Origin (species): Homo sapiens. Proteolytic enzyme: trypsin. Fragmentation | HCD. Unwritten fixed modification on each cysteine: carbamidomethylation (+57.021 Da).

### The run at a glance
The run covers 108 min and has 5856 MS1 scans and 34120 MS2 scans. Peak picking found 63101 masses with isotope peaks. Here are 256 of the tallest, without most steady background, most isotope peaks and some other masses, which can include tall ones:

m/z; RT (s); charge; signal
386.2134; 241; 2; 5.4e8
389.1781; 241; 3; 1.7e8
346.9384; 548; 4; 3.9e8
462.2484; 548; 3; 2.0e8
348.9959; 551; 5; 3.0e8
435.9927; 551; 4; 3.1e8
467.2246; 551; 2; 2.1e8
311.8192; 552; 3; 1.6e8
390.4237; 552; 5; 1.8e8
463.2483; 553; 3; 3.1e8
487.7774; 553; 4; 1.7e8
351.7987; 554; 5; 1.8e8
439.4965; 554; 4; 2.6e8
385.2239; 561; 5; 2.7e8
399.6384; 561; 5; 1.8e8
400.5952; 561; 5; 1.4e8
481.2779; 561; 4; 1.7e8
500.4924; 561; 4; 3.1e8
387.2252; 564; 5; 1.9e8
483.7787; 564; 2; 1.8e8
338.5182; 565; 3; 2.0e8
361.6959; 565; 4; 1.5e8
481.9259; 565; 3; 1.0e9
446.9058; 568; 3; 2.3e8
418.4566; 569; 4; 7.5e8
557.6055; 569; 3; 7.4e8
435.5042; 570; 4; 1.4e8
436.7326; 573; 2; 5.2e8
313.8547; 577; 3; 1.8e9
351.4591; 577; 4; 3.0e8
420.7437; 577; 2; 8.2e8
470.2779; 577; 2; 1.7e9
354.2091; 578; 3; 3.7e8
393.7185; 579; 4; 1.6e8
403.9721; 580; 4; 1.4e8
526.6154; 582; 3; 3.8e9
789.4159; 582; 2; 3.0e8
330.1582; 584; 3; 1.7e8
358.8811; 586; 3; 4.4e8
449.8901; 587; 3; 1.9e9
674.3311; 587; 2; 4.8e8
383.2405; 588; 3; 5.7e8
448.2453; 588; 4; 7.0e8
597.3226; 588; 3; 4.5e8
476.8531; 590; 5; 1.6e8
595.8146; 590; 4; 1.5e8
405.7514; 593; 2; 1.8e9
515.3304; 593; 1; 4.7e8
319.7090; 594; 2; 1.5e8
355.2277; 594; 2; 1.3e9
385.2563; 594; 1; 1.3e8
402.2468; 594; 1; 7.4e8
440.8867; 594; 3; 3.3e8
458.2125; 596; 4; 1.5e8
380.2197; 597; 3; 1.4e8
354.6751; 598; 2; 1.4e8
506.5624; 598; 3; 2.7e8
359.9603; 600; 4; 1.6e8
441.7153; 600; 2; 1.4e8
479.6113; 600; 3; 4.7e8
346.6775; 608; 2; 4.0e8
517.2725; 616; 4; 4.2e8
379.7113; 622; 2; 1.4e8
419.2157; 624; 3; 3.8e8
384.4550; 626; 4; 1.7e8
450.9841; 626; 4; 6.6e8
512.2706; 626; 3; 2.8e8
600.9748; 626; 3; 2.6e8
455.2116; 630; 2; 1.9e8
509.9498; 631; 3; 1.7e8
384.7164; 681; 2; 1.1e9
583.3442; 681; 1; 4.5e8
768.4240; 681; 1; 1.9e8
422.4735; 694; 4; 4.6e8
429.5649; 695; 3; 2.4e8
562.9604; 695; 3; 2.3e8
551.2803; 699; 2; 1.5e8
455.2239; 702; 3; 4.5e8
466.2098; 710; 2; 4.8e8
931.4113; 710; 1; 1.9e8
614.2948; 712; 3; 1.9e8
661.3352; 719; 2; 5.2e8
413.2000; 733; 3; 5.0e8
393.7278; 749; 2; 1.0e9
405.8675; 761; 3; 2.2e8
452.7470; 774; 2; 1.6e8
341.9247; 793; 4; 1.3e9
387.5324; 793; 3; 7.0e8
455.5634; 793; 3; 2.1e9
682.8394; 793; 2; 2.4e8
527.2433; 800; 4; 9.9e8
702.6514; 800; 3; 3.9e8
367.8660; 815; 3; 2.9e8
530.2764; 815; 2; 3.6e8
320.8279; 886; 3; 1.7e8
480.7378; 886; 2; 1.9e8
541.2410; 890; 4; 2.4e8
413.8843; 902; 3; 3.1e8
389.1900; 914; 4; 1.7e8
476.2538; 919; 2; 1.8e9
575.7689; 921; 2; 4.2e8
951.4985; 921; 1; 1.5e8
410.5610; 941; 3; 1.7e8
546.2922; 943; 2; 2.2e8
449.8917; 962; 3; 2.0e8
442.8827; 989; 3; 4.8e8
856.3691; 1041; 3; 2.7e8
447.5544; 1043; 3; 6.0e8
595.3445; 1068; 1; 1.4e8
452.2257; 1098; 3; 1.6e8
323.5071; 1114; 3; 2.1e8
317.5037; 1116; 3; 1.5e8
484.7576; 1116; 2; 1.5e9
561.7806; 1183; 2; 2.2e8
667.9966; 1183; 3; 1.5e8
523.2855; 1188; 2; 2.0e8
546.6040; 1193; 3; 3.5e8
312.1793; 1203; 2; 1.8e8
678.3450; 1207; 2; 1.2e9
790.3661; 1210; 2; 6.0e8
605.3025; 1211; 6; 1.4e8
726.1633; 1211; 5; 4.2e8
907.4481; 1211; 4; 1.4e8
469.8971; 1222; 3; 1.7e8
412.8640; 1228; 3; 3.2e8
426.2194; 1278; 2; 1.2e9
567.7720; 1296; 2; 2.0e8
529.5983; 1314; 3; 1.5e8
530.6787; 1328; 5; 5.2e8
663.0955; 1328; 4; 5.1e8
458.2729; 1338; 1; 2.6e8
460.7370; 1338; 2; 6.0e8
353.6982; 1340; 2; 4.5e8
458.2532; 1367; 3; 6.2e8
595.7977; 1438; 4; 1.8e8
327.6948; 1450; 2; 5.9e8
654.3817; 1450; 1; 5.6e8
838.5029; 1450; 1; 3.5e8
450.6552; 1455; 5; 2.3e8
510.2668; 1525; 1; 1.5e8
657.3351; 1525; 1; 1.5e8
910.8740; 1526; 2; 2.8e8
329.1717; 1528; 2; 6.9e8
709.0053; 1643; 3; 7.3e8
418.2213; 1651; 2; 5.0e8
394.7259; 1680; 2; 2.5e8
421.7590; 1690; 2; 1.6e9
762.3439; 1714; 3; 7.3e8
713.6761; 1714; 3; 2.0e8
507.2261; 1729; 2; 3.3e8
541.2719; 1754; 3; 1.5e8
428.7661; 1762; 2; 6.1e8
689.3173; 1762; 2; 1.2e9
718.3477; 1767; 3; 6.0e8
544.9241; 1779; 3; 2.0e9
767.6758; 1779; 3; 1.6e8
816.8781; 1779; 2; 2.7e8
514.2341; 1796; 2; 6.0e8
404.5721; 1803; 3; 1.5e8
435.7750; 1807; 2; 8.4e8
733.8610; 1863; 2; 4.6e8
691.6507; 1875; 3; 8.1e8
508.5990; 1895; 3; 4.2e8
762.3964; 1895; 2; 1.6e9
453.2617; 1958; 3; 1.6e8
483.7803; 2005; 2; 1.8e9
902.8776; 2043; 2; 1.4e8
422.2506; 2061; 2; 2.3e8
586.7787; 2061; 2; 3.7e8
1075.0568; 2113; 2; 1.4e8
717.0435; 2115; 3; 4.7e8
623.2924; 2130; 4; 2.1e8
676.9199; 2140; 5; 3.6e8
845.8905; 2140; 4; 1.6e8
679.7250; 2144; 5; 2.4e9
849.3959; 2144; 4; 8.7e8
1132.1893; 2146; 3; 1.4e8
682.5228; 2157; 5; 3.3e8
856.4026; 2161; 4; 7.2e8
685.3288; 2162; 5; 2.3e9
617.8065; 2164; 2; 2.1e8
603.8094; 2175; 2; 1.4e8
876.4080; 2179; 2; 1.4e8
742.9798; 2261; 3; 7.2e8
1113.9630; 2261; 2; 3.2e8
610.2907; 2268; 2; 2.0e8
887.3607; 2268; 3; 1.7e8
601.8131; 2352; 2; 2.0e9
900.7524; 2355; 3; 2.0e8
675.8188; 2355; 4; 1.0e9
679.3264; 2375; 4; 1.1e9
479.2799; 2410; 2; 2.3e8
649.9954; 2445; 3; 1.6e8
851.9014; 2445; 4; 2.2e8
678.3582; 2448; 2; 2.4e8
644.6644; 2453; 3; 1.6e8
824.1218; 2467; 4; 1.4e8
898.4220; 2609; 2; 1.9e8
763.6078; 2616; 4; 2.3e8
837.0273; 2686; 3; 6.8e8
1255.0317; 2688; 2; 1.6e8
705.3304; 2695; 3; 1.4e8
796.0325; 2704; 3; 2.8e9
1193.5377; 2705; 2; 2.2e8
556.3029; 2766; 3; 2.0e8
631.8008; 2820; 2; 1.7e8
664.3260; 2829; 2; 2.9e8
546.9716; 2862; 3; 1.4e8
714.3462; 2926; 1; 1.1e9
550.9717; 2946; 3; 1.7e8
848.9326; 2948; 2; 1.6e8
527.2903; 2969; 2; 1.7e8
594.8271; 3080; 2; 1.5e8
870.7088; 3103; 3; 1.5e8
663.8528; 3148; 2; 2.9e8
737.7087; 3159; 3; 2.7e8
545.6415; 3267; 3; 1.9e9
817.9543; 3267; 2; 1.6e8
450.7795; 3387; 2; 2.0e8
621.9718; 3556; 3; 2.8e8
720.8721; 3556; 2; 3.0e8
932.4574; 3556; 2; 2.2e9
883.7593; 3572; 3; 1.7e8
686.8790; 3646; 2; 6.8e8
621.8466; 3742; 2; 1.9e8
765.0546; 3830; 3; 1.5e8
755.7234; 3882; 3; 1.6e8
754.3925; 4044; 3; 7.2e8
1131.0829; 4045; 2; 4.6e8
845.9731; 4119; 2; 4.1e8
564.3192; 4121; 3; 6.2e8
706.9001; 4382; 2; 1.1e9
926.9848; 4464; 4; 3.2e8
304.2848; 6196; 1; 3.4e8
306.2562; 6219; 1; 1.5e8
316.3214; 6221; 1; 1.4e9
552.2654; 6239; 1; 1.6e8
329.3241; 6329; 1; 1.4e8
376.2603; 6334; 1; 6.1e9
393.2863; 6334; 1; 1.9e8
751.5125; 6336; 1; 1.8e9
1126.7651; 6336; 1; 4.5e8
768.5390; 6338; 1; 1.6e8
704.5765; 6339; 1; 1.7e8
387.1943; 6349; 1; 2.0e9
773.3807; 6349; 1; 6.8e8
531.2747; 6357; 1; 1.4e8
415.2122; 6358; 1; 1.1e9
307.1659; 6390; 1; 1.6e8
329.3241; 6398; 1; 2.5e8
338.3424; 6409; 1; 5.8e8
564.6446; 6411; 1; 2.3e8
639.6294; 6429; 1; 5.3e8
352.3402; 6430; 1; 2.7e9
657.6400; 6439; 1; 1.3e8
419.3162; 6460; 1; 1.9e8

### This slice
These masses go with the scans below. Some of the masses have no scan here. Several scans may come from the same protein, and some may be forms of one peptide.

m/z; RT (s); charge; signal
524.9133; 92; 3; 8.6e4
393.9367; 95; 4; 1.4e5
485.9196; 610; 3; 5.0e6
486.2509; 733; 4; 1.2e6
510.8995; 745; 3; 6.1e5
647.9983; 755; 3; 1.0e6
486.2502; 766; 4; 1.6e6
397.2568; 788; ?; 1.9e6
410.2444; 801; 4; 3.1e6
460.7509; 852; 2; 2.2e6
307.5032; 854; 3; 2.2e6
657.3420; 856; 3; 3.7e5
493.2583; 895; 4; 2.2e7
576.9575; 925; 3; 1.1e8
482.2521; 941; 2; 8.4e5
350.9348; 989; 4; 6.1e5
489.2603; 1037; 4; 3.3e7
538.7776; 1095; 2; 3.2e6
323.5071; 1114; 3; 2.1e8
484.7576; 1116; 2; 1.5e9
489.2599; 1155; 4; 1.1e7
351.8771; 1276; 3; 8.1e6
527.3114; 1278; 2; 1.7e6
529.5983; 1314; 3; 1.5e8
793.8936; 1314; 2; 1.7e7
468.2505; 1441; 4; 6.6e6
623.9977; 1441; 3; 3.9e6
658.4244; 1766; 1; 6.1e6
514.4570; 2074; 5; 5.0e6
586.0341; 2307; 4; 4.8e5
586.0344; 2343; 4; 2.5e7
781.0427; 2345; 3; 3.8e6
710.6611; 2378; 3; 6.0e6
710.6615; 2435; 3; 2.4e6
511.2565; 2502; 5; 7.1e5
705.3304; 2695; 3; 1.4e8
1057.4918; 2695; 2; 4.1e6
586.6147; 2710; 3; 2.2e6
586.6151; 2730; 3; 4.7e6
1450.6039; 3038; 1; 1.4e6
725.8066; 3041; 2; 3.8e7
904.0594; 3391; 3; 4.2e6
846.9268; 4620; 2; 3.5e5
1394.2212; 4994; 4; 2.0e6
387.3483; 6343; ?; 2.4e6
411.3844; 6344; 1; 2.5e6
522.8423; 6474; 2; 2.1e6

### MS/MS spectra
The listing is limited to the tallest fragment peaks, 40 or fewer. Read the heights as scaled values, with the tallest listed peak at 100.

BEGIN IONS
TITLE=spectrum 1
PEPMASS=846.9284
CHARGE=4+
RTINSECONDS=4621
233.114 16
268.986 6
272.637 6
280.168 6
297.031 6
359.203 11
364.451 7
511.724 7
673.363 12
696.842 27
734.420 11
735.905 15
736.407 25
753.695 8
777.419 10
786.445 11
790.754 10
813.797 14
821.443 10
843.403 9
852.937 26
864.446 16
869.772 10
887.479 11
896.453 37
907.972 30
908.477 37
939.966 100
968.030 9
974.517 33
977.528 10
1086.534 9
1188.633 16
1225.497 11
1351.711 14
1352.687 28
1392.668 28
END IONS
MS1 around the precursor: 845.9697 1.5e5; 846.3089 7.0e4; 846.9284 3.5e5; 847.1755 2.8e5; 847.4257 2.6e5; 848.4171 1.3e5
Putative peptide: no reliable match

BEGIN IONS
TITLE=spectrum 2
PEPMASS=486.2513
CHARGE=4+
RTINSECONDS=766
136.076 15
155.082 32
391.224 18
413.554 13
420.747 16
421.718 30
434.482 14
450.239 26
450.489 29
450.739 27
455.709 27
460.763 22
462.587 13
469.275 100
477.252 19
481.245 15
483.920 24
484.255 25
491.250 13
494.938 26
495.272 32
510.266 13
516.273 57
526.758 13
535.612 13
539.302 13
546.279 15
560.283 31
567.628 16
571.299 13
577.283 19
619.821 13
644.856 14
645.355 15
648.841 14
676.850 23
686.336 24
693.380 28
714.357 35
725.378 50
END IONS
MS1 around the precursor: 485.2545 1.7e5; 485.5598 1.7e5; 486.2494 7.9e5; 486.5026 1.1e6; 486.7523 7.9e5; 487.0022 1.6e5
Putative peptide: SGPPGPPGGPGM(+15.99)PPGGR(+28.03)GRGR - very low; or SGPPGPPGGPGM(+15.99)PPGGRGR(+28.03)GR - very low
Source protein: Far upstream element-binding protein 2 (KHSRP, Q92945), if the peptide is right
Fragment assignments for the leading candidate:
y8++ 420.747
y9++ 469.275
y11++ 571.299
y12++ 619.821
y12+++ 413.554
y14++ 676.850
y15++ 725.378
y15+++ 483.920
y16+++ 516.273
y18+++ 567.628
y19++++ 450.239
y9-NH3++ 460.763
y11-CH4SO++ 539.302
y15-CH4SO++ 693.380
y19++++ iso1 450.489
y19++++ iso2 450.739
y15+++ iso1 484.255

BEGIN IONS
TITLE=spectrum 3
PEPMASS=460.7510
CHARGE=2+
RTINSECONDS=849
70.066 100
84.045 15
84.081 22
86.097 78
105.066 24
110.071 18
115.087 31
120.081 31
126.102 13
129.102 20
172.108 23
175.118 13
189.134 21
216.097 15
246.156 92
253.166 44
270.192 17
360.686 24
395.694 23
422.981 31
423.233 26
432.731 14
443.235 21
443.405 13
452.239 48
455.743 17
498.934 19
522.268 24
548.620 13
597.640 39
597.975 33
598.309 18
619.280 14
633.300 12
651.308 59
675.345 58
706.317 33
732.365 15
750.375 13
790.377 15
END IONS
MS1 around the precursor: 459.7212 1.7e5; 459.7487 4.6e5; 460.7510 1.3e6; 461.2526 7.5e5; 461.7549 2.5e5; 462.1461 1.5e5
Putative peptide: LREFEGR(+14.02) - high
Source protein: pre-mRNA 3' end processing protein WDR33 (WDR33, Q9C0J8)
Fragment assignments:
y1 189.134
y2 246.156
y4 522.268
y5 651.308
b2 270.192
b5 675.345
b6 732.365
y1-NH3 172.108
y5-H2O 633.300
y6-NH3 790.377
y6-NH3++ 395.694
b2-NH3 253.166
parent-NH3++ 452.239
immonium E-H2O 84.045
immonium L/I 86.097
immonium F 120.081

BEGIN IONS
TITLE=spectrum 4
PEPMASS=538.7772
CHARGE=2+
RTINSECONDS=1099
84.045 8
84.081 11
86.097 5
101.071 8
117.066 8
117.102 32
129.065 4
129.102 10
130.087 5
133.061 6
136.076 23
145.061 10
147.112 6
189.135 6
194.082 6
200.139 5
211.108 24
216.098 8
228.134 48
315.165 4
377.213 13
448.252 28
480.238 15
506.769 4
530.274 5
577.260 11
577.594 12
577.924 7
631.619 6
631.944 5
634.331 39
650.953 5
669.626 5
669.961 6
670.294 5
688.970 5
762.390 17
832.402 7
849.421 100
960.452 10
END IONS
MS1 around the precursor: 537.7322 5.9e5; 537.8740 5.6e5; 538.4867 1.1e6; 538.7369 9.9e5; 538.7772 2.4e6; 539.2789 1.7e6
Putative peptide: VQSQWASTR(+14.02) - high
Source protein: TERF1-interacting nuclear factor 2 (TINF2, Q9BSI4)
Fragment assignments:
y1 189.135
y3 377.213
y4 448.252
y5 634.331
y6 762.390
y7 849.421
b2 228.134
b3 315.165
y7-NH3 832.402
y8-NH3 960.452
y8-H2O++ 480.238
b2-NH3 211.108
a2 200.139
int. QS 216.098
immonium Q-NH3 84.045
immonium Q 101.071

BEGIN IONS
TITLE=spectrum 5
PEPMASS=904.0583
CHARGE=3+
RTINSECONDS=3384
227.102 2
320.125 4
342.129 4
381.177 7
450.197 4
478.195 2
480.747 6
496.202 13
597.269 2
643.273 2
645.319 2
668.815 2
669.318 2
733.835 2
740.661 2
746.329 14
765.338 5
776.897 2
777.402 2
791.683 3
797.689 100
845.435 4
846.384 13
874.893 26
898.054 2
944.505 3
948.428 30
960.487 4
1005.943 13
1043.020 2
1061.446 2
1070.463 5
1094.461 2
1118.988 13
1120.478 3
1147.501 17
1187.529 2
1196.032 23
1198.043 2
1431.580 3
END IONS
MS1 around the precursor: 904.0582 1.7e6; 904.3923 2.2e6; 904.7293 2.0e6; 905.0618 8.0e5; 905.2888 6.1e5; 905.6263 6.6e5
Putative peptide: DGFPGPEDFGPEENFDASEEAAR(+14.02)GR - medium; or DGFPGPEDFGPEENFDASEEAARGR(+14.02) - very low
Source protein: pre-mRNA 3' end processing protein WDR33 (WDR33, Q9C0J8)
Fragment assignments for the leading candidate:
y9 960.487
y9++ 480.747
y12++ 668.815
y15++ 846.384
y16++ 874.893
y17++ 948.428
y18++ 1005.943
y19++ 1070.463
y20++ 1118.988
y21++ 1147.501
y22++ 1196.032
y22+++ 797.689
b3 320.125
parent-H2O+++ 898.054
int. PE 227.102
int. PED 342.129
int. PGPE 381.177
int. PGPED 496.202
int. PGPEDF 643.273
y12++ iso1 669.318

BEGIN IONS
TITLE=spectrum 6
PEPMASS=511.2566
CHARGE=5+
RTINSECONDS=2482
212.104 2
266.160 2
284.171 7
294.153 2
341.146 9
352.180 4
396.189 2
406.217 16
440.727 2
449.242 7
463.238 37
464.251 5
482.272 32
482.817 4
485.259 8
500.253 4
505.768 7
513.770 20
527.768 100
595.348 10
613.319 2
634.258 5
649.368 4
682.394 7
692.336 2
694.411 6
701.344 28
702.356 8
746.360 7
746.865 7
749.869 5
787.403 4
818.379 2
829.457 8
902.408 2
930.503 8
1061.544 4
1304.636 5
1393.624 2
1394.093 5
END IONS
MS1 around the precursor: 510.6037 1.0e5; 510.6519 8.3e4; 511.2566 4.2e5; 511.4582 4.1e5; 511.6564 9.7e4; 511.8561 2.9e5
Putative peptide: GRGR(+28.03)GQGNWGPPGGEMTFSIPTHK - very low; or GR(+28.03)GRGQGNWGPPGGEMTFSIPTHK - very low
Source protein: Far upstream element-binding protein 2 (KHSRP, Q92945), if the peptide is right
Fragment assignments for the leading candidate:
y2 284.171
y4 482.272
y5 595.348
y6 682.394
y7 829.457
y8 930.503
y9 1061.544
y12 1304.636
y13++ 701.344
y14++ 749.869
y14+++ 500.253
b8++ 406.217
b10++ 527.768
b10+++ 352.180
b15++ 746.360
y2-H2O 266.160
y13-H2O++ 692.336
int. PGG 212.104
int. PGGE 341.146
int. TFSI 449.242
b15++ iso1 746.865

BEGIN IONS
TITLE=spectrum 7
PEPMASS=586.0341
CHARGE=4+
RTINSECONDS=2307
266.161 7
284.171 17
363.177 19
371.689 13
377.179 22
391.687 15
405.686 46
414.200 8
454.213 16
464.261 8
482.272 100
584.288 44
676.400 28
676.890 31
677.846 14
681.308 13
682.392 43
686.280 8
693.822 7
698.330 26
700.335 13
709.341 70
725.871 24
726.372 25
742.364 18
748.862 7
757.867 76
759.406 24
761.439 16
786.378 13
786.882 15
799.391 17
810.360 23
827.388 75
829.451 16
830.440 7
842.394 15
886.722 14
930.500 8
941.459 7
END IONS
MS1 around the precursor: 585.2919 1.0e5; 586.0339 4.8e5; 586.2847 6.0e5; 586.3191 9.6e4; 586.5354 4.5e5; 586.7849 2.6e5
Putative peptide: GR(+14.02)GQGNWGPPGGEM(+15.99)TFSIPTHK - fairly high
Source protein: Far upstream element-binding protein 2 (KHSRP, Q92945)
Fragment assignments:
y2 284.171
y4 482.272
y6 682.392
y7 829.451
y8 930.500
y13++ 709.341
y14++ 757.867
y15++ 786.378
b6 584.288
b8 827.388
b8++ 414.200
y2-H2O 266.161
y4-H2O 464.261
y13-H2O++ 700.335
y14-CH4SO++ 725.871
y14-H2O++ 748.862
b8-NH3 810.360
b8-NH3++ 405.686
b9-NH3++ 454.213
a8 799.391
y14-CH4SO++ iso1 726.372
y15++ iso1 786.882

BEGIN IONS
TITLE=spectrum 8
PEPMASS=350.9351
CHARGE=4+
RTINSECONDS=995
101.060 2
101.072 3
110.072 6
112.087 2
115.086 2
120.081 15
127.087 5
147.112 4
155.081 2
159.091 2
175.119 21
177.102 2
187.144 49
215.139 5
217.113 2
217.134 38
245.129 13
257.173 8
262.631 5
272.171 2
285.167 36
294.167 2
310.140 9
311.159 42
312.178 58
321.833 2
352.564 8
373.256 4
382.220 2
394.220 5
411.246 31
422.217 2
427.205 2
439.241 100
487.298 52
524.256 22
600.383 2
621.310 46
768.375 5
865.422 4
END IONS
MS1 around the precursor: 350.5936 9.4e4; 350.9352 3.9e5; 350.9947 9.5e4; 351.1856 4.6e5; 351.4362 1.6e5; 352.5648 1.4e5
Putative peptide: R(+14.02)GGPGPPFPPDHR - high
Source protein: pre-mRNA 3' end processing protein WDR33 (WDR33, Q9C0J8)
Fragment assignments:
y1 175.119
y2 312.178
y3 427.205
y4 524.256
y4++ 262.631
y5 621.310
y5++ 311.159
y6 768.375
b3 285.167
b4 382.220
b5 439.241
y2-H2O 294.167
b5-NH3 422.217
a3 257.173
a5 411.246
int. GP-CO 127.087
int. GP 155.081
int. PF-CO 217.134
int. PF 245.129
int. PPD 310.140
immonium H 110.072
immonium R-NH3 112.087
immonium F 120.081

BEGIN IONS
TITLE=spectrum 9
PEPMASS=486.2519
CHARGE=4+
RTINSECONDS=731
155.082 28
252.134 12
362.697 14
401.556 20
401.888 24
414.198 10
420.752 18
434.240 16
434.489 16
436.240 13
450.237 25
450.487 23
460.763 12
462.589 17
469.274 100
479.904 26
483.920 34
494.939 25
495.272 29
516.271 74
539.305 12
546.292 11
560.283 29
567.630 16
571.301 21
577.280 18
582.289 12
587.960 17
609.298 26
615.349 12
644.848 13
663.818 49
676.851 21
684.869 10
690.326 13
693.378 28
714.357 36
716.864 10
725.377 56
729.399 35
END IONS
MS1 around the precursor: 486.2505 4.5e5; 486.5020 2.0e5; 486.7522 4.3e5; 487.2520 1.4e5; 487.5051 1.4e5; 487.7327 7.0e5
Putative peptide: SGPPGPPGGPGM(+15.99)PPGGR(+28.03)GRGR - very low; or SGPPGPPGGPGM(+15.99)PPGGRGR(+28.03)GR - very low
Source protein: Far upstream element-binding protein 2 (KHSRP, Q92945), if the peptide is right
Fragment assignments for the leading candidate:
y8++ 420.752
y9++ 469.274
y11++ 571.301
y14++ 676.851
y15++ 725.377
y15+++ 483.920
y16+++ 516.271
y18+++ 567.630
y19++++ 450.237
y9-NH3++ 460.763
y11-CH4SO++ 539.305
y14-CH4SO++ 644.848
y15-CH4SO++ 693.378
y15-NH3++ 716.864
int. GPP 252.134
y19++++ iso1 450.487

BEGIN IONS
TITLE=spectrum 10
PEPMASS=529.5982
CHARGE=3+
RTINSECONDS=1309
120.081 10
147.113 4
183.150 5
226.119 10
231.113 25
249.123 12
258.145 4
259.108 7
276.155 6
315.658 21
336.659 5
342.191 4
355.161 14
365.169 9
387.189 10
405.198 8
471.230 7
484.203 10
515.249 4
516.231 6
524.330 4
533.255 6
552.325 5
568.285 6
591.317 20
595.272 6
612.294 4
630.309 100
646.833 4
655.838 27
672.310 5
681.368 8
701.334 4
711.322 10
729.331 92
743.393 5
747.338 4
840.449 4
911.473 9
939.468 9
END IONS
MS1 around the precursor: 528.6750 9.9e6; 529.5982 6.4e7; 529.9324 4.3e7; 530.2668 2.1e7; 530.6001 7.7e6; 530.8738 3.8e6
Putative peptide: EFEGR(+14.02)GGPLPQEEK - high
Source protein: pre-mRNA 3' end processing protein WDR33 (WDR33, Q9C0J8)
Fragment assignments:
y1 147.113
y2 276.155
y3 405.198
y4 533.255
y5 630.309
y5++ 315.658
y6 743.393
y7 840.449
y11++ 591.317
y12++ 655.838
b7 747.338
y2-H2O 258.145
y3-H2O 387.189
y4-H2O 515.249
y4-NH3 516.231
y5-H2O 612.294
y12-H2O++ 646.833
b2-H2O 259.108
b6-H2O 672.310
b6-H2O++ 336.659
b7-H2O 729.331
b7-H2O++ 365.169
b9-H2O 939.468
a2 249.123
int. PQ 226.119
int. GR(+14.02)GG 342.191
int. PQE 355.161
int. PQEE 484.203
immonium F 120.081

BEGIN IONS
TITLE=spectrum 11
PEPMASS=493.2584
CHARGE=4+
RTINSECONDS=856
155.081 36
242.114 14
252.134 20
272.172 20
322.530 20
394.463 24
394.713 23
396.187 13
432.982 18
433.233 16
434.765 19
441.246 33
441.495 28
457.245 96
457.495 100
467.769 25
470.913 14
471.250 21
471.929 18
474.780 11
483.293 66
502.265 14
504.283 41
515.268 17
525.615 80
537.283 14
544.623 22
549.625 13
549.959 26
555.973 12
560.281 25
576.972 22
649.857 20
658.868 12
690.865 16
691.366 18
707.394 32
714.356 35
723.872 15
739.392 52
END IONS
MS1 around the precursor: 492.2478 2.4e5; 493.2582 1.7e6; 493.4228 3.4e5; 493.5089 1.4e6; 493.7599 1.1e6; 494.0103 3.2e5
Putative peptide: SGPPGPPGGPGM(+15.99)PPGGR(+28.03)GR(+28.03)GR - very low
Source protein: Far upstream element-binding protein 2 (KHSRP, Q92945), if the peptide is right
Fragment assignments:
y8++ 434.765
y9++ 483.293
y9+++ 322.530
y14++ 690.865
y15++ 739.392
y16+++ 525.615
y17+++ 544.623
y18+++ 576.972
y18++++ 432.982
y19++++ 457.245
b3 242.114
b5 396.187
y9-NH3++ 474.780
y14-CH4SO++ 658.868
y15-CH4SO++ 707.394
int. GPP 252.134
y18++++ iso1 433.233
y19++++ iso1 457.495
y14++ iso1 691.366

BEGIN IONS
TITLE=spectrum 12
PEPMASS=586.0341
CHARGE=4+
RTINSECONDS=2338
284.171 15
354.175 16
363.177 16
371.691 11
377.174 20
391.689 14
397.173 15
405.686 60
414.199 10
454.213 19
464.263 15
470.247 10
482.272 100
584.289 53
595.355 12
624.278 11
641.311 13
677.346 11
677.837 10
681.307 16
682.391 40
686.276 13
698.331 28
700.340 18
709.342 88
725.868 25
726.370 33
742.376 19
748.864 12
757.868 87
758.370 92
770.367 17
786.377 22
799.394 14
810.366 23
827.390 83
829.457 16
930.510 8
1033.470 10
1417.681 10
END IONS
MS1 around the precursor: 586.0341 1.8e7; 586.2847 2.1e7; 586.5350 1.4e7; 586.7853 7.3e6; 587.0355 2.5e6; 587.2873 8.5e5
The same precursor as scan 7. Shared peaks include that scan's y2, y4, y6, y7, y8, y13++, y14++ and y15++.
Putative peptide: GR(+14.02)GQGNWGPPGGEM(+15.99)TFSIPTHK - high
Source protein: Far upstream element-binding protein 2 (KHSRP, Q92945)
Fragment assignments:
y2 284.171
y4 482.272
y5 595.355
y6 682.391
y7 829.457
y8 930.510
y13 1417.681
y13++ 709.342
y14++ 757.868
y15++ 786.377
b5 470.247
b6 584.289
b7 770.367
b8 827.390
b8++ 414.199
y4-H2O 464.263
y13-CH4SO++ 677.346
y13-H2O++ 700.340
y14-CH4SO++ 725.868
y14-H2O++ 748.864
b7-NH3++ 377.174
b8-NH3 810.366
b8-NH3++ 405.686
b9-NH3++ 454.213
b13-NH3++ 624.278
a7 742.376
a8 799.394
y14-CH4SO++ iso1 726.370
y14++ iso1 758.370

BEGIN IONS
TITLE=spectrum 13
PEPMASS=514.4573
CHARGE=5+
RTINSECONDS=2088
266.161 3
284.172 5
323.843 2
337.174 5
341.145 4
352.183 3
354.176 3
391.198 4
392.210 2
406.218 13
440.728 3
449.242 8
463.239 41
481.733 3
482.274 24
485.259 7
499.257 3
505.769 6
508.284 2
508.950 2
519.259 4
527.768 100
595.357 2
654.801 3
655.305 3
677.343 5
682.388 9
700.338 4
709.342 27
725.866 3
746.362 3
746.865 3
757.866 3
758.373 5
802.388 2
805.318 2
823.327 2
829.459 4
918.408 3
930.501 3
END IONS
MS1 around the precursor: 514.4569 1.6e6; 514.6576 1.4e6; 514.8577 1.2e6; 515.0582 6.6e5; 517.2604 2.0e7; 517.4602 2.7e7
Putative peptide: GR(+28.03)GRGQGNWGPPGGEM(+15.99)TFSIPTHK - very low; or GRGR(+28.03)GQGNWGPPGGEM(+15.99)TFSIPTHK - very low
Source protein: Far upstream element-binding protein 2 (KHSRP, Q92945), if the peptide is right
Fragment assignments for the leading candidate:
y2 284.172
y4 482.274
y5 595.357
y6 682.388
y7 829.459
y8 930.501
y13++ 709.342
y14++ 757.866
b8++ 406.218
b9++ 499.257
b10++ 527.768
b10+++ 352.183
b15++ 746.362
y2-H2O 266.161
y13-CH4SO++ 677.343
y13-H2O++ 700.338
y14-CH4SO++ 725.866
b10-NH3++ 519.259
int. PGGE 341.145
int. TFSI 449.242
b15++ iso1 746.865
y14++ iso1 758.373

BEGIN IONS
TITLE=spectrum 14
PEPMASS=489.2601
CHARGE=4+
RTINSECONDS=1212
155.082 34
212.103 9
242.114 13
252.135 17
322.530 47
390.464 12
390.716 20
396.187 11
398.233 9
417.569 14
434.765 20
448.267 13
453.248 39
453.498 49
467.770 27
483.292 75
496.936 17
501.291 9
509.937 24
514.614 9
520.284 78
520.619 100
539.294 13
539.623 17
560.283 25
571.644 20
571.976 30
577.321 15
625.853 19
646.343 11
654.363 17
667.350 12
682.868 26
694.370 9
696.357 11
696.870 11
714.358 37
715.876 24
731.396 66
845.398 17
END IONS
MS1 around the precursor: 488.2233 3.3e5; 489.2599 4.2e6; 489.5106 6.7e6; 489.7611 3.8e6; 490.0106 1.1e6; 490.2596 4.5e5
Putative peptide: SGPPGPPGGPGMPPGGR(+28.03)GR(+28.03)GR - medium; or SGPPGPPGGPGMPPGGR(+28.03)GRGR(+28.03) - very low; or SGPPGPPGGPGMPPGGRGR(+28.03)GR(+28.03) - very low
Source protein: Far upstream element-binding protein 2 (KHSRP, Q92945), if the peptide is right
Fragment assignments for the leading candidate:
y8++ 434.765
y9++ 483.292
y9+++ 322.530
y11++ 577.321
y12++ 625.853
y12+++ 417.569
y13++ 654.363
y14++ 682.868
y15++ 731.396
y16+++ 520.284
y17+++ 539.294
y18+++ 571.644
y19++++ 453.248
b3 242.114
b5 396.187
int. GP 155.082
int. PGG 212.103
int. GPP 252.135
y19++++ iso1 453.498
y16+++ iso1 520.619
y18+++ iso1 571.976

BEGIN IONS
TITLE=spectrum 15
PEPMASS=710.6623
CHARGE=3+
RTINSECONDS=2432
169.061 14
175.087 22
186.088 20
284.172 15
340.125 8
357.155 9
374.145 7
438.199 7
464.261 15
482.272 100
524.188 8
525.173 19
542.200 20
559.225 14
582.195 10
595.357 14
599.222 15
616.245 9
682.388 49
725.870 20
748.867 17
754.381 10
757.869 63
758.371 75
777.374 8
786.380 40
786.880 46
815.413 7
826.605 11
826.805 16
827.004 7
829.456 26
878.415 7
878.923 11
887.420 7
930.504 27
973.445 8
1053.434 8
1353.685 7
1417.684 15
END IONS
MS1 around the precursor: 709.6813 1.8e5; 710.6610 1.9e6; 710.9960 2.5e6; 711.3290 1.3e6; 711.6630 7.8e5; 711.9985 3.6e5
Relative to scan 7, the neutral mass is about 211.14 Da lighter. The peaks in common include scan 7's y2, y4, y6, y7, y8, y14++ and y15++. Moved by the same mass: that scan's b8 to 616.245 (b6 here).
Putative peptide: GQGNW(+15.99)GPPGGEM(+15.99)TFSIPTHK - medium; or GQGNW(+15.99)GPP(+15.99)GGEMTFSIPTHK - very low
Source protein: Far upstream element-binding protein 2 (KHSRP, Q92945)
Fragment assignments for the leading candidate:
y2 284.172
y4 482.272
y5 595.357
y6 682.388
y7 829.456
y8 930.504
y13 1417.684
y14++ 757.869
y15++ 786.380
y16++ 887.420
b2 186.088
b4 357.155
b5 559.225
b6 616.245
b11 1053.434
y4-H2O 464.261
y13-CH4SO 1353.685
y14-CH4SO++ 725.870
y14-H2O++ 748.867
y15-CH4SO++ 754.381
y15-H2O++ 777.374
y16-H2O++ 878.415
b2-NH3 169.061
b4-NH3 340.125
b5-NH3 542.200
b6-NH3 599.222
int. GNW(+15.99) 374.145
int. PPGGE 438.199
y14++ iso1 758.371
y15++ iso1 786.880
y16-H2O++ iso1 878.923

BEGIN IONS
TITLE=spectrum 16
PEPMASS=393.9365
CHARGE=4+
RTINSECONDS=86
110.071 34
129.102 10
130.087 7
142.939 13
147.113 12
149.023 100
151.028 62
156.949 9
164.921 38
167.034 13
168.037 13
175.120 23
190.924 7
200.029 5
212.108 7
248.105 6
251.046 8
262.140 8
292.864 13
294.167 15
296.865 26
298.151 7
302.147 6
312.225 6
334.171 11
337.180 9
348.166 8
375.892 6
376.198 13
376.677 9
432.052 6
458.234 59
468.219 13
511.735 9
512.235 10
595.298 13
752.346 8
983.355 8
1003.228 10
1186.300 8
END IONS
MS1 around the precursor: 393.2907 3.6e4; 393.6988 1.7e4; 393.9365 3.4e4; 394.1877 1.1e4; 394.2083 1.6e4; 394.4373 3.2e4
Putative peptide: RHEQSGGPEHGPER - high
Source protein: pre-mRNA 3' end processing protein WDR33 (WDR33, Q9C0J8)
Fragment assignments:
y1 175.120
y4 458.234
y5 595.298
y5++ 298.151
y9++ 468.219
y10++ 511.735
b2 294.167
b3++ 212.108
b6++ 348.166
b7 752.346
b7++ 376.677
immonium H 110.071
y10++ iso1 512.235

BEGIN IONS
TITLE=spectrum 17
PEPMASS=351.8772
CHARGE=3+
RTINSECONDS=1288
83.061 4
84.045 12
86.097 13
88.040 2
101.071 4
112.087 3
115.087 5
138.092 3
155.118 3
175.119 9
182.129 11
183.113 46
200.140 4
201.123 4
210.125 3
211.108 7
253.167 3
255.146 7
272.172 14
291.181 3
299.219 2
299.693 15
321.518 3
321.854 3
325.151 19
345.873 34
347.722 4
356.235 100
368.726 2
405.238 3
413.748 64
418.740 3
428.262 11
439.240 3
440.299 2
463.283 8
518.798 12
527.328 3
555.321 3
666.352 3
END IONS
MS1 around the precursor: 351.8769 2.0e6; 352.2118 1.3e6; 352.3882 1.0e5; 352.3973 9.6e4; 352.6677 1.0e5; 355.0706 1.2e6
Putative peptide: QVDIR(+14.02)GVPR - high
Source protein: Double-stranded RNA-specific adenosine deaminase (ADAR, P55265)
Fragment assignments:
y1 175.119
y2 272.172
y4 428.262
y5++ 299.693
y6++ 356.235
y7++ 413.748
y8++ 463.283
y2-NH3 255.146
y5-NH3++ 291.181
y6-NH3++ 347.722
y7-NH3++ 405.238
b2-H2O 210.125
b2-NH3 211.108
b3-H2O 325.151
b6-NH3 666.352
a1 101.071
a2 200.140
parent-H2O+++ 345.873
int. IR(+14.02)GV 440.299
immonium Q-NH3 84.045
immonium L/I 86.097
immonium D 88.040
immonium R-NH3 112.087

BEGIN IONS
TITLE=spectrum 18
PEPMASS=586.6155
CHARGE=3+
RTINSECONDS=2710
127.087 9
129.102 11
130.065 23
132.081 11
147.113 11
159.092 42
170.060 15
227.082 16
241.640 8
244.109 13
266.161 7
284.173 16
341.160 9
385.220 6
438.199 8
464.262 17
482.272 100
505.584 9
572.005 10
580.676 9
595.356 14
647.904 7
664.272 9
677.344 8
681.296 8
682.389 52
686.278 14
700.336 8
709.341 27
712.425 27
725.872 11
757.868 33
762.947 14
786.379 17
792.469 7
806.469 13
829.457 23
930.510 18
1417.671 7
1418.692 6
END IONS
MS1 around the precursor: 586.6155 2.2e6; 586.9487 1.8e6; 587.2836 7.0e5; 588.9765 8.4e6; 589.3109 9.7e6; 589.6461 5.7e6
Relative to scan 7, the neutral mass is about 583.28 Da lighter. The peaks in common include that scan's y2, y4, y6, y7, y8, y13++, y14++ and y15++. Moved by the same mass: scan 7's b8 to 244.109 (b2 here).
Putative peptide: WGPPGGEM(+15.99)TFSIPTHK - fairly high
Source protein: Far upstream element-binding protein 2 (KHSRP, Q92945)
Fragment assignments:
y1 147.113
y2 284.173
y3 385.220
y4 482.272
y4++ 241.640
y5 595.356
y6 682.389
y7 829.457
y8 930.510
y13 1417.671
y13++ 709.341
y14++ 757.868
y14+++ 505.584
y15++ 786.379
b2 244.109
b3 341.160
b7 681.296
y1-H2O 129.102
y2-H2O 266.161
y4-H2O 464.262
y13-CH4SO++ 677.344
y13-H2O++ 700.336
y14-CH4SO++ 725.872
int. PPGGE 438.199
immonium W 159.092

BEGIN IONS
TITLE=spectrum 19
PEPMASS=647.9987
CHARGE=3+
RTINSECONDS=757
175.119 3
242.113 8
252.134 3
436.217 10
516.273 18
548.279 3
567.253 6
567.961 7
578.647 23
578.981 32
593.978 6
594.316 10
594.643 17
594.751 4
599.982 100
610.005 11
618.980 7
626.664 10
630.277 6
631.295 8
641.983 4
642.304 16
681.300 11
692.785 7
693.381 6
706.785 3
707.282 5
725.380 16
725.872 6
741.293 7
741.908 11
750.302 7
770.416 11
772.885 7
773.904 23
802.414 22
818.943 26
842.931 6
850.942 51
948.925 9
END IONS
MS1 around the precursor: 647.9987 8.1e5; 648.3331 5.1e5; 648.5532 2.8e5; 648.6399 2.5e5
Putative peptide: SGPPGPPGGPGM(+15.99)PPGGRGR(+28.03)GR - very low; or SGPPGPPGGPGM(+15.99)PPGGR(+28.03)GRGR - very low
Source protein: Far upstream element-binding protein 2 (KHSRP, Q92945), if the peptide is right
Fragment assignments for the leading candidate:
y1 175.119
y15++ 725.380
y16++ 773.904
y17++ 802.414
y18++ 850.942
y19+++ 599.982
b3 242.113
y15-CH4SO++ 693.381
y16-CH4SO++ 741.908
y17-CH4SO++ 770.416
y18-CH4SO++ 818.943
parent-CH4SO+++ 626.664
int. GPP 252.134

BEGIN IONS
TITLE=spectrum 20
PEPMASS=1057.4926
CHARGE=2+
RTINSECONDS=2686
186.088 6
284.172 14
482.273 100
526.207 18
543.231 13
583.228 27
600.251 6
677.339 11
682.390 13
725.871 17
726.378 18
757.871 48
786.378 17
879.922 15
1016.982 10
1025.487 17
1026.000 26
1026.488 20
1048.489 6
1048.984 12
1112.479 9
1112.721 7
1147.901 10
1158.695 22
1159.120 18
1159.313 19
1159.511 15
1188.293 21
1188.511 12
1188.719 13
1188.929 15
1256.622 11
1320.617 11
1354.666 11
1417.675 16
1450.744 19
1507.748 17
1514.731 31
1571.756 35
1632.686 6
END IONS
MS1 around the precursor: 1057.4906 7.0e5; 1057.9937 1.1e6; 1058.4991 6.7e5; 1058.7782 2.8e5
Compared with scan 18, this peptide measures about 356.15 Da heavier. The peaks in common include scan 18's y2, y4, y6, y13, y14++ and y15++. Shifted by that mass: that scan's b2 to 600.251 (b6 here).
Putative peptide: GQGNWGPPGGEM(+15.99)TFSIPTHK - fairly high
Source protein: Far upstream element-binding protein 2 (KHSRP, Q92945)
Fragment assignments:
y2 284.172
y4 482.273
y6 682.390
y12 1320.617
y13 1417.675
y14 1514.731
y14++ 757.871
y15 1571.756
y15++ 786.378
b2 186.088
b5 543.231
b6 600.251
y12-CH4SO 1256.622
y14-CH4SO++ 725.871
y15-CH4SO 1507.748
b5-NH3 526.207
b6-NH3 583.228
parent-CH4SO++ 1025.487
parent-H2O++ 1048.489
parent-NH3++ 1048.984
y14-CH4SO++ iso1 726.378

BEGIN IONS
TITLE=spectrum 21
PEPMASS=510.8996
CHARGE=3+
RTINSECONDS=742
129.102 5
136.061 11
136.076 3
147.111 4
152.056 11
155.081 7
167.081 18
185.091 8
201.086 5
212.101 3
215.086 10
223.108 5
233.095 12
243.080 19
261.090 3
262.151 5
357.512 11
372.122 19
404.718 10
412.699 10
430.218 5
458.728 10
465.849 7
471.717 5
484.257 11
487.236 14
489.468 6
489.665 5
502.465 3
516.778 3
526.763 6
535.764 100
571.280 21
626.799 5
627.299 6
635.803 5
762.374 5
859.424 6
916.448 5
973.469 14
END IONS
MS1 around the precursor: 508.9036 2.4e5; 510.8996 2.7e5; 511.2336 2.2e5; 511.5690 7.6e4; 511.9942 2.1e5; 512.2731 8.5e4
Putative peptide: EMEAPGGPSEDR(+14.02)GGK - high
Source protein: pre-mRNA 3' end processing protein WDR33 (WDR33, Q9C0J8)
Fragment assignments:
y1 147.111
y7 762.374
y8 859.424
y8++ 430.218
y9 916.448
y9++ 458.728
y10 973.469
y10++ 487.236
y11++ 535.764
y12++ 571.280
y13++ 635.803
b2 261.090
y1-H2O 129.102
y11-H2O++ 526.763
y13-H2O++ 626.799
b2-H2O 243.080
b3-H2O 372.122
a2 233.095
int. PG 155.081
int. PS-H2O 167.081
int. PS 185.091
int. EA 201.086
int. PGG 212.101
y13-H2O++ iso1 627.299

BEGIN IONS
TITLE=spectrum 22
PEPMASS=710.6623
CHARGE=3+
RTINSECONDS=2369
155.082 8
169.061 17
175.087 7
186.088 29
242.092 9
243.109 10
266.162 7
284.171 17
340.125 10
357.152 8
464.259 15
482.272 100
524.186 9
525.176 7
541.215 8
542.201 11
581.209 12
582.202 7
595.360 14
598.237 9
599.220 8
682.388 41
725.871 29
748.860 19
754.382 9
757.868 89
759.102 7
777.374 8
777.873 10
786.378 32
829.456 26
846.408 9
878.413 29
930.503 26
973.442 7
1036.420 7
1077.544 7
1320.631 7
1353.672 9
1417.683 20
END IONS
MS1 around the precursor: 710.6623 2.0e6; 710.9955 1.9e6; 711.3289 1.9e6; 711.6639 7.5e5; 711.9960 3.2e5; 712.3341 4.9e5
Relative to scan 20, this peptide measures about 15.99 Da heavier. Shared peaks include scan 20's b2, y2, y4, y6, y12, y13, y14++ and y15++.
Putative peptide: GQGNW(+15.99)GPPGGEM(+15.99)TFSIPTHK - fairly high
Source protein: Far upstream element-binding protein 2 (KHSRP, Q92945)
Fragment assignments:
y2 284.171
y4 482.272
y5 595.360
y6 682.388
y7 829.456
y8 930.503
y9 1077.544
y12 1320.631
y13 1417.683
y14++ 757.868
y15++ 786.378
b2 186.088
b3 243.109
b4 357.152
y2-H2O 266.162
y4-H2O 464.259
y13-CH4SO 1353.672
y14-CH4SO++ 725.871
y14-H2O++ 748.860
y15-CH4SO++ 754.382
y15-H2O++ 777.374
y15-NH3++ 777.873
y16-H2O++ 878.413
b2-NH3 169.061
b4-NH3 340.125
b5-H2O 541.215
b5-NH3 542.201
b6-H2O 598.237
b6-NH3 599.220
b11-NH3 1036.420
int. GP 155.082

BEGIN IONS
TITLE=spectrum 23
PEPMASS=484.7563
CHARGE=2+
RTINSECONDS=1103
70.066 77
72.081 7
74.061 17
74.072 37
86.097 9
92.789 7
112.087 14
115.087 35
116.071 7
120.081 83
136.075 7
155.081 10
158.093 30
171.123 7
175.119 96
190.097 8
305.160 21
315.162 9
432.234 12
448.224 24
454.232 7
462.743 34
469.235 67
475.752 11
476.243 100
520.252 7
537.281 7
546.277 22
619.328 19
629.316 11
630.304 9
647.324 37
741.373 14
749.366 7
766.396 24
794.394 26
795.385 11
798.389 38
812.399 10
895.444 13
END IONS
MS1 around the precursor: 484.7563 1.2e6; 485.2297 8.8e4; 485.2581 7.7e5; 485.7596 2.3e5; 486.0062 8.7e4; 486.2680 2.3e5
Putative peptide: R(+14.02)GGFNTFR - high
Source protein: Probable ATP-dependent RNA helicase DDX5 (DDX5, P17844)
Fragment assignments:
y1 175.119
y4 537.281
y6 741.373
y7 798.389
b4 432.234
b5 546.277
b6 647.324
b7 794.394
y1-NH3 158.093
y2-NH3 305.160
y4-NH3 520.252
b6-H2O 629.316
b6-NH3 630.304
b6-H2O++ 315.162
a6 619.328
a7 766.396
parent-H2O++ 475.752
parent-NH3++ 476.243
immonium T 74.061
immonium R-NH3 112.087
immonium F 120.081

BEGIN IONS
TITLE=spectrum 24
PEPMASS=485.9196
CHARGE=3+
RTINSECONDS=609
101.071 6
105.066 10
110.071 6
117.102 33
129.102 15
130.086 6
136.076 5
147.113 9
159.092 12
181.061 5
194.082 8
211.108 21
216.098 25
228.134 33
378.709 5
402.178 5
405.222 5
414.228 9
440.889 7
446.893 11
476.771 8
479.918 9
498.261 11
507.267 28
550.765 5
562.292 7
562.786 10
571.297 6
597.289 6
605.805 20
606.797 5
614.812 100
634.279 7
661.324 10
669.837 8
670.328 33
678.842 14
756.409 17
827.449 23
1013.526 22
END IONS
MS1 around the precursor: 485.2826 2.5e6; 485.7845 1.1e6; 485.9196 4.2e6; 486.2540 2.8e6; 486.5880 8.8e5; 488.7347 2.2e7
Against scan 4, this peptide measures about 379.20 Da heavier. The peaks in common include that scan's b2. Moved by the same mass: scan 4's y3 to 756.409 (y7 here), y4 to 827.449 (y8 here), y5 to 1013.526 (y9 here).
Putative peptide: VQSQWASTR(+14.02)GGHK - high
Source protein: TERF1-interacting nuclear factor 2 (TINF2, Q9BSI4)
Fragment assignments:
y1 147.113
y7 756.409
y7++ 378.709
y8 827.449
y8++ 414.228
y9 1013.526
y9++ 507.267
y10++ 571.297
y11++ 614.812
y12++ 678.842
b2 228.134
y1-H2O 129.102
y1-NH3 130.086
y8-H2O++ 405.222
y9-H2O++ 498.261
y10-H2O++ 562.292
y10-NH3++ 562.786
y11-H2O++ 605.805
y12-H2O++ 669.837
y12-NH3++ 670.328
b2-NH3 211.108
parent-H2O+++ 479.918
int. QS 216.098
int. SQW 402.178
immonium Q 101.071
immonium H 110.071
immonium W 159.092

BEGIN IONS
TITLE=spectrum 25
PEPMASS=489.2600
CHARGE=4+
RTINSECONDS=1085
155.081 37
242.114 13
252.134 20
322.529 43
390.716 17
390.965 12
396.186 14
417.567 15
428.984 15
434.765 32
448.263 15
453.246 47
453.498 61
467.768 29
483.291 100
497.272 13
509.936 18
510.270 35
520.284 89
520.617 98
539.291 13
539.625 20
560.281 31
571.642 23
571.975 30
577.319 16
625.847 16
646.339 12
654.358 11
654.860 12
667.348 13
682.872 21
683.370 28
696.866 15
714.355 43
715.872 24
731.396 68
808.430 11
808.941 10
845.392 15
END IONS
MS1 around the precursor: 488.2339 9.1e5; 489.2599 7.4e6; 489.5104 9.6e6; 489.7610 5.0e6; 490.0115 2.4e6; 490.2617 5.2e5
Putative peptide: SGPPGPPGGPGMPPGGR(+28.03)GR(+28.03)GR - medium; or SGPPGPPGGPGMPPGGR(+28.03)GRGR(+28.03) - very low; or SGPPGPPGGPGMPPGGRGR(+28.03)GR(+28.03) - very low
Source protein: Far upstream element-binding protein 2 (KHSRP, Q92945), if the peptide is right
Fragment assignments for the leading candidate:
y8++ 434.765
y9++ 483.291
y9+++ 322.529
y11++ 577.319
y12++ 625.847
y12+++ 417.567
y13++ 654.358
y14++ 682.872
y15++ 731.396
y16+++ 520.284
y17++ 808.430
y17+++ 539.291
y18+++ 571.642
y18++++ 428.984
y19++++ 453.246
b3 242.114
b5 396.186
int. GP 155.081
int. GPP 252.134
y19++++ iso1 453.498
y16+++ iso1 520.617
y17+++ iso1 539.625
y18+++ iso1 571.975
y13++ iso1 654.860
y14++ iso1 683.370

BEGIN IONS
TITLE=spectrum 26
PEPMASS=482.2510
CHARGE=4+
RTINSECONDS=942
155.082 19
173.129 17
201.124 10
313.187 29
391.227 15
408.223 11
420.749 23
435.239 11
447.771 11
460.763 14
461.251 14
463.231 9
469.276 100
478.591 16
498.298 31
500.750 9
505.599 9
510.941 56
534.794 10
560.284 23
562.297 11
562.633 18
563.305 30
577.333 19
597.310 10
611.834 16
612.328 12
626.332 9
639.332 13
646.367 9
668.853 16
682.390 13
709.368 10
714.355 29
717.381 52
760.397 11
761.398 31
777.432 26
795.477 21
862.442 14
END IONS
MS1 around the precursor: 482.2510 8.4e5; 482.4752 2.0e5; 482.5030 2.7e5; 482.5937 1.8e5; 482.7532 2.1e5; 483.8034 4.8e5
Putative peptide: SGPPGPPGGPGMPPGGR(+28.03)GRGR - very low; or SGPPGPPGGPGMPPGGRGR(+28.03)GR - very low
Source protein: Far upstream element-binding protein 2 (KHSRP, Q92945), if the peptide is right
Fragment assignments for the leading candidate:
y8++ 420.749
y9++ 469.276
y9+++ 313.187
y10++ 534.794
y11++ 563.305
y12++ 611.834
y12+++ 408.223
y14++ 668.853
y15++ 717.381
y15+++ 478.591
y16+++ 510.941
y18+++ 562.297
y9-NH3++ 460.763
int. GP 155.082
int. PGPPGG 463.231
y18+++ iso1 562.633

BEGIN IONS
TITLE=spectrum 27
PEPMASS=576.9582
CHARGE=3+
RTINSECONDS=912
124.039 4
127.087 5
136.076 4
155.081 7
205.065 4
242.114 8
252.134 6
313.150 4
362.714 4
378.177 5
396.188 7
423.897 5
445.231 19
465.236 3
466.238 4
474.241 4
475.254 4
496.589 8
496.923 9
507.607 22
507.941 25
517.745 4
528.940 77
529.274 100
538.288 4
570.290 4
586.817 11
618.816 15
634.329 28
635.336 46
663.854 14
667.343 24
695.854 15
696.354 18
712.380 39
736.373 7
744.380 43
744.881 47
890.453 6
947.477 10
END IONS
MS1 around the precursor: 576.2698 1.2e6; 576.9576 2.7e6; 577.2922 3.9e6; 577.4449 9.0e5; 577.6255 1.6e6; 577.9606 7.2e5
Putative peptide: SGPPGPPGGPGM(+15.99)PPGGR(+28.03)GR - very low
Source protein: Far upstream element-binding protein 2 (KHSRP, Q92945), if the peptide is right
Fragment assignments:
y7++ 362.714
y12++ 570.290
y13++ 618.816
y14++ 667.343
y15++ 695.854
y16++ 744.380
y16+++ 496.589
y17+++ 528.940
b3 242.114
b5 396.188
y12-CH4SO++ 538.288
y13-CH4SO++ 586.817
y15-CH4SO++ 663.854
y16-CH4SO++ 712.380
b5-H2O 378.177
y16+++ iso1 496.923
y17+++ iso1 529.274
y15++ iso1 696.354
y16++ iso1 744.881

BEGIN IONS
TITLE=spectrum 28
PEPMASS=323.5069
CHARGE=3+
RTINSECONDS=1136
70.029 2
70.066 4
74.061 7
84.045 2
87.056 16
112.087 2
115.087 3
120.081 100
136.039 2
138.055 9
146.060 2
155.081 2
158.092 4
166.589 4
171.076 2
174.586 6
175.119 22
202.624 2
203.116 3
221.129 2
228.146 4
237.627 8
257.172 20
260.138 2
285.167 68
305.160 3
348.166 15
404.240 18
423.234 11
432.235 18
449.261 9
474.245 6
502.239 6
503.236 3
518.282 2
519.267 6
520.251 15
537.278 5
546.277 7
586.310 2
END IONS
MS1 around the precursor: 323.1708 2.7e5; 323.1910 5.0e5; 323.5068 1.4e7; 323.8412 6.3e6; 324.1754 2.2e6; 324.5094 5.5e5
Same neutral mass as scan 23, at another charge. The peaks in common include that scan's b4, b5, y1 and y4.
Putative peptide: R(+14.02)GGFNTFR - high
Source protein: Probable ATP-dependent RNA helicase DDX5 (DDX5, P17844)
Fragment assignments:
y1 175.119
y3 423.234
y4 537.278
b2 228.146
b3 285.167
b4 432.235
b5 546.277
y1-NH3 158.092
y2-NH3 305.160
y3-H2O++ 203.116
y4-H2O 519.267
y4-NH3 520.251
y4-H2O++ 260.138
a3 257.172
a4 404.240
a5 518.282
immonium T 74.061
immonium N 87.056
immonium R-NH3 112.087
immonium F 120.081

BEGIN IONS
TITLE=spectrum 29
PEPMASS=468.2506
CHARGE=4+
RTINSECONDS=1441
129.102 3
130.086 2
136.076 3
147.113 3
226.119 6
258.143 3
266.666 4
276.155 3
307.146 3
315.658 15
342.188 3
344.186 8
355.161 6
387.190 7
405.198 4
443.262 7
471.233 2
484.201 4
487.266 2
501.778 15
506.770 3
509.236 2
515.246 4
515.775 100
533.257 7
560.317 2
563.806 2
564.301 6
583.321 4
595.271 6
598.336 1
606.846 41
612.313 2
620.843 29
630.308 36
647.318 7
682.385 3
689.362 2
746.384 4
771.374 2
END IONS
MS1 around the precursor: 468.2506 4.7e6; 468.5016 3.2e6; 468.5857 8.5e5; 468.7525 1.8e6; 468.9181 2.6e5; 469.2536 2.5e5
Against scan 10, the neutral mass is about 283.20 Da heavier. Recurring here: scan 10's y1, y2, y3, y4, y5 and y5++.
Putative peptide: LR(+14.02)EFEGR(+14.02)GGPLPQEEK - fairly high
Source protein: pre-mRNA 3' end processing protein WDR33 (WDR33, Q9C0J8)
Fragment assignments:
y1 147.113
y2 276.155
y3 405.198
y4 533.257
y5 630.308
y5++ 315.658
b4 560.317
b5 689.362
b6 746.384
b8++ 487.266
b9++ 515.775
b9+++ 344.186
b10++ 564.301
b11++ 620.843
y1-H2O 129.102
y1-NH3 130.086
y2-H2O 258.143
y3-H2O 387.190
y4-H2O 515.246
y5-NH3++ 307.146
b9-H2O++ 506.770
int. PQ 226.119
int. GR(+14.02)GG 342.188
int. PQE 355.161
int. PQEE 484.201

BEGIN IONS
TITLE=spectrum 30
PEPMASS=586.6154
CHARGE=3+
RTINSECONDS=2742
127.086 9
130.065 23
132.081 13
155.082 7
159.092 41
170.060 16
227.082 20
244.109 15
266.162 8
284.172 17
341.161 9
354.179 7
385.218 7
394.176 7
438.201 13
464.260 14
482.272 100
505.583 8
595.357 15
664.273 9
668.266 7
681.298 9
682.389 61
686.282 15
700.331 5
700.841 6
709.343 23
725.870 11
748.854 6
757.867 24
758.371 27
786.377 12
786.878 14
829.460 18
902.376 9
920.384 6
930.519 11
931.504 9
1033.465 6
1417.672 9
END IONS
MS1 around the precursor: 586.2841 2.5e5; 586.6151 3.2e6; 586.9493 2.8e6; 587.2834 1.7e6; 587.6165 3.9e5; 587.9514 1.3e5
Same precursor as scan 18. Shared peaks include that scan's y6, y7, y8, y13, y13++, y14++, y14+++ and y15++.
Putative peptide: WGPPGGEM(+15.99)TFSIPTHK - fairly high
Source protein: Far upstream element-binding protein 2 (KHSRP, Q92945)
Fragment assignments:
y2 284.172
y3 385.218
y4 482.272
y5 595.357
y6 682.389
y7 829.460
y8 930.519
y13 1417.672
y13++ 709.343
y14++ 757.867
y14+++ 505.583
y15++ 786.377
b2 244.109
b3 341.161
b7 681.298
y2-H2O 266.162
y4-H2O 464.260
y13-H2O++ 700.331
y13-NH3++ 700.841
y14-CH4SO++ 725.870
y14-H2O++ 748.854
int. GP-CO 127.086
int. GP 155.082
int. PPGGE 438.201
immonium W 159.092
y14++ iso1 758.371
y15++ iso1 786.878

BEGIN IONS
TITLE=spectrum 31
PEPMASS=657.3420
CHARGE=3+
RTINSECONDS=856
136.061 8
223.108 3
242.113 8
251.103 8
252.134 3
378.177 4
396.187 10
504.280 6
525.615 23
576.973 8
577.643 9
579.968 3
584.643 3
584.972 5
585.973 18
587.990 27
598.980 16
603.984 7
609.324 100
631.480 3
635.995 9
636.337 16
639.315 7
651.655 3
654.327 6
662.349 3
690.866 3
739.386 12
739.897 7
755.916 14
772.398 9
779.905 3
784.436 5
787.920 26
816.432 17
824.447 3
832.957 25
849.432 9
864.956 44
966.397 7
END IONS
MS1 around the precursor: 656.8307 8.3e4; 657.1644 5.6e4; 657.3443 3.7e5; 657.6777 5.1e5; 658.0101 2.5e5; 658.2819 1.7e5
Putative peptide: no confident match

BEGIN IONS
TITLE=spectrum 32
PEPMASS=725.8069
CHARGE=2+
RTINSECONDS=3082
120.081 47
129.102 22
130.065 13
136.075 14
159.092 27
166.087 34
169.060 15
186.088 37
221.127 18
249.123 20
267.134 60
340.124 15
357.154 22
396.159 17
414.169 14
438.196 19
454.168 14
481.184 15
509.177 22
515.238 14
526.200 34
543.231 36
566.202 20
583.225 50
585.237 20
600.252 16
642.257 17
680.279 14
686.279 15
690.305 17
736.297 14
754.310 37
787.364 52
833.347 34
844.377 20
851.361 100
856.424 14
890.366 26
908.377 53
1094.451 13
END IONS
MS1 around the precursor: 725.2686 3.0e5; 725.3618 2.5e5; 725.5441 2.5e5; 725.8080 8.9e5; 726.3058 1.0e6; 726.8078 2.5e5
Relative to scan 20, the neutral mass is about 663.37 Da lighter. Recurring here: scan 20's b2, b5 and b6. Moved by the same mass: that scan's y13 to 754.310 (y7 here), y14 to 851.361 (y8 here), y15 to 908.377 (y9 here).
Putative peptide: GQGNWGPPGGEM(+15.99)TF - high
Source protein: Far upstream element-binding protein 2 (KHSRP, Q92945)
Fragment assignments:
y1 166.087
y2 267.134
y3 414.169
y7 754.310
y8 851.361
y9 908.377
y10 1094.451
b2 186.088
b4 357.154
b5 543.231
b6 600.252
y2-H2O 249.123
y3-H2O 396.159
y7-CH4SO 690.305
y7-H2O 736.297
y8-CH4SO 787.364
y8-H2O 833.347
y9-H2O 890.366
b2-NH3 169.060
b4-NH3 340.124
b5-NH3 526.200
b6-NH3 583.225
b7-NH3 680.279
a5 515.238
int. PPGGE 438.196
int. PPGGEM(+15.99) 585.237
immonium F 120.081
immonium W 159.092

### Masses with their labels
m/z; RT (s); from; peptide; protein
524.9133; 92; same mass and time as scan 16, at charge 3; RHEQSGGPEHGPER; WDR33
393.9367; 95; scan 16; RHEQSGGPEHGPER; WDR33
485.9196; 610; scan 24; VQSQWASTR(+14.02)GGHK; TINF2
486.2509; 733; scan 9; SGPPGPPGGPGM(+15.99)PPGGR(+28.03)GRGR (only a guess); KHSRP, if the peptide is right
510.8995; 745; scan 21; EMEAPGGPSEDR(+14.02)GGK; WDR33
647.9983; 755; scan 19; SGPPGPPGGPGM(+15.99)PPGGRGR(+28.03)GR (only a guess); KHSRP, if the peptide is right
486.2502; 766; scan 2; SGPPGPPGGPGM(+15.99)PPGGR(+28.03)GRGR (only a guess); KHSRP, if the peptide is right
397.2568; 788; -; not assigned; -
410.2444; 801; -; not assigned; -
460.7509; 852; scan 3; LREFEGR(+14.02); WDR33
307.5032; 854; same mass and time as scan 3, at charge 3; LREFEGR(+14.02); WDR33
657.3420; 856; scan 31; not assigned; -
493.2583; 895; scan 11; SGPPGPPGGPGM(+15.99)PPGGR(+28.03)GR(+28.03)GR (only a guess); KHSRP, if the peptide is right
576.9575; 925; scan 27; SGPPGPPGGPGM(+15.99)PPGGR(+28.03)GR (only a guess); KHSRP, if the peptide is right
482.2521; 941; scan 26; SGPPGPPGGPGMPPGGR(+28.03)GRGR (only a guess); KHSRP, if the peptide is right
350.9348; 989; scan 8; R(+14.02)GGPGPPFPPDHR; WDR33
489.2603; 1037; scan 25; SGPPGPPGGPGMPPGGR(+28.03)GR(+28.03)GR (uncertain); KHSRP, if the peptide is right
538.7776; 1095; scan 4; VQSQWASTR(+14.02); TINF2
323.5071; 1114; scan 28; R(+14.02)GGFNTFR; DDX5
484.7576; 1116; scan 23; R(+14.02)GGFNTFR; DDX5
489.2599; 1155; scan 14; SGPPGPPGGPGMPPGGR(+28.03)GR(+28.03)GR (uncertain); KHSRP, if the peptide is right
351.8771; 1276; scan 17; QVDIR(+14.02)GVPR; ADAR
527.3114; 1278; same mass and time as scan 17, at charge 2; QVDIR(+14.02)GVPR; ADAR
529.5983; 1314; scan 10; EFEGR(+14.02)GGPLPQEEK; WDR33
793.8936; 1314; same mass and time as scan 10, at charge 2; EFEGR(+14.02)GGPLPQEEK; WDR33
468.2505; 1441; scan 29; LR(+14.02)EFEGR(+14.02)GGPLPQEEK; WDR33
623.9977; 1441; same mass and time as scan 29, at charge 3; LR(+14.02)EFEGR(+14.02)GGPLPQEEK; WDR33
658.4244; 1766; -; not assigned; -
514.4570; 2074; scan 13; GR(+28.03)GRGQGNWGPPGGEM(+15.99)TFSIPTHK (only a guess); KHSRP, if the peptide is right
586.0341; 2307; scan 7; GR(+14.02)GQGNWGPPGGEM(+15.99)TFSIPTHK; KHSRP
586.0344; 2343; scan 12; GR(+14.02)GQGNWGPPGGEM(+15.99)TFSIPTHK; KHSRP
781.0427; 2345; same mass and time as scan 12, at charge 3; GR(+14.02)GQGNWGPPGGEM(+15.99)TFSIPTHK; KHSRP
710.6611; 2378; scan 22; GQGNW(+15.99)GPPGGEM(+15.99)TFSIPTHK; KHSRP
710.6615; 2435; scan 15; GQGNW(+15.99)GPPGGEM(+15.99)TFSIPTHK (site uncertain); KHSRP
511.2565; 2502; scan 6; GRGR(+28.03)GQGNWGPPGGEMTFSIPTHK (only a guess); KHSRP, if the peptide is right
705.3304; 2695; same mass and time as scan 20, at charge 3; GQGNWGPPGGEM(+15.99)TFSIPTHK; KHSRP
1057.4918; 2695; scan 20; GQGNWGPPGGEM(+15.99)TFSIPTHK; KHSRP
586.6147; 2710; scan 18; WGPPGGEM(+15.99)TFSIPTHK; KHSRP
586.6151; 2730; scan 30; WGPPGGEM(+15.99)TFSIPTHK; KHSRP
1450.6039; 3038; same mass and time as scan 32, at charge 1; GQGNWGPPGGEM(+15.99)TF; KHSRP
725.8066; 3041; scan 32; GQGNWGPPGGEM(+15.99)TF; KHSRP
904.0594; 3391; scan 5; DGFPGPEDFGPEENFDASEEAAR(+14.02)GR (site uncertain); WDR33
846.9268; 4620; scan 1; not assigned; -
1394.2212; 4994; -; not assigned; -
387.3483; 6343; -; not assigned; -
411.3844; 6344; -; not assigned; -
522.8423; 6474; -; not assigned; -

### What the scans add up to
- Scans 3, 5, 8, 10, 16, 21 and 29: 7 peptides of pre-mRNA 3' end processing protein WDR33 (WDR33, Q9C0J8). These scans cover residues 974-987, 1029-1044, 1047-1059, 1122-1146 and 1246-1260 of its 1336 residues.
- Scans 4 and 24: 2 peptides of TERF1-interacting nuclear factor 2 (TINF2, Q9BSI4). These scans cover residues 268-280 of its 451 residues.
- Scans 7, 12, 15, 18, 20, 22, 30 and 32: 4 peptides of Far upstream element-binding protein 2 (KHSRP, Q92945). These scans cover residues 414-435 of its 711 residues. Scans 2, 6, 9, 11, 13, 14, 19, 25, 26 and 27 may belong here too.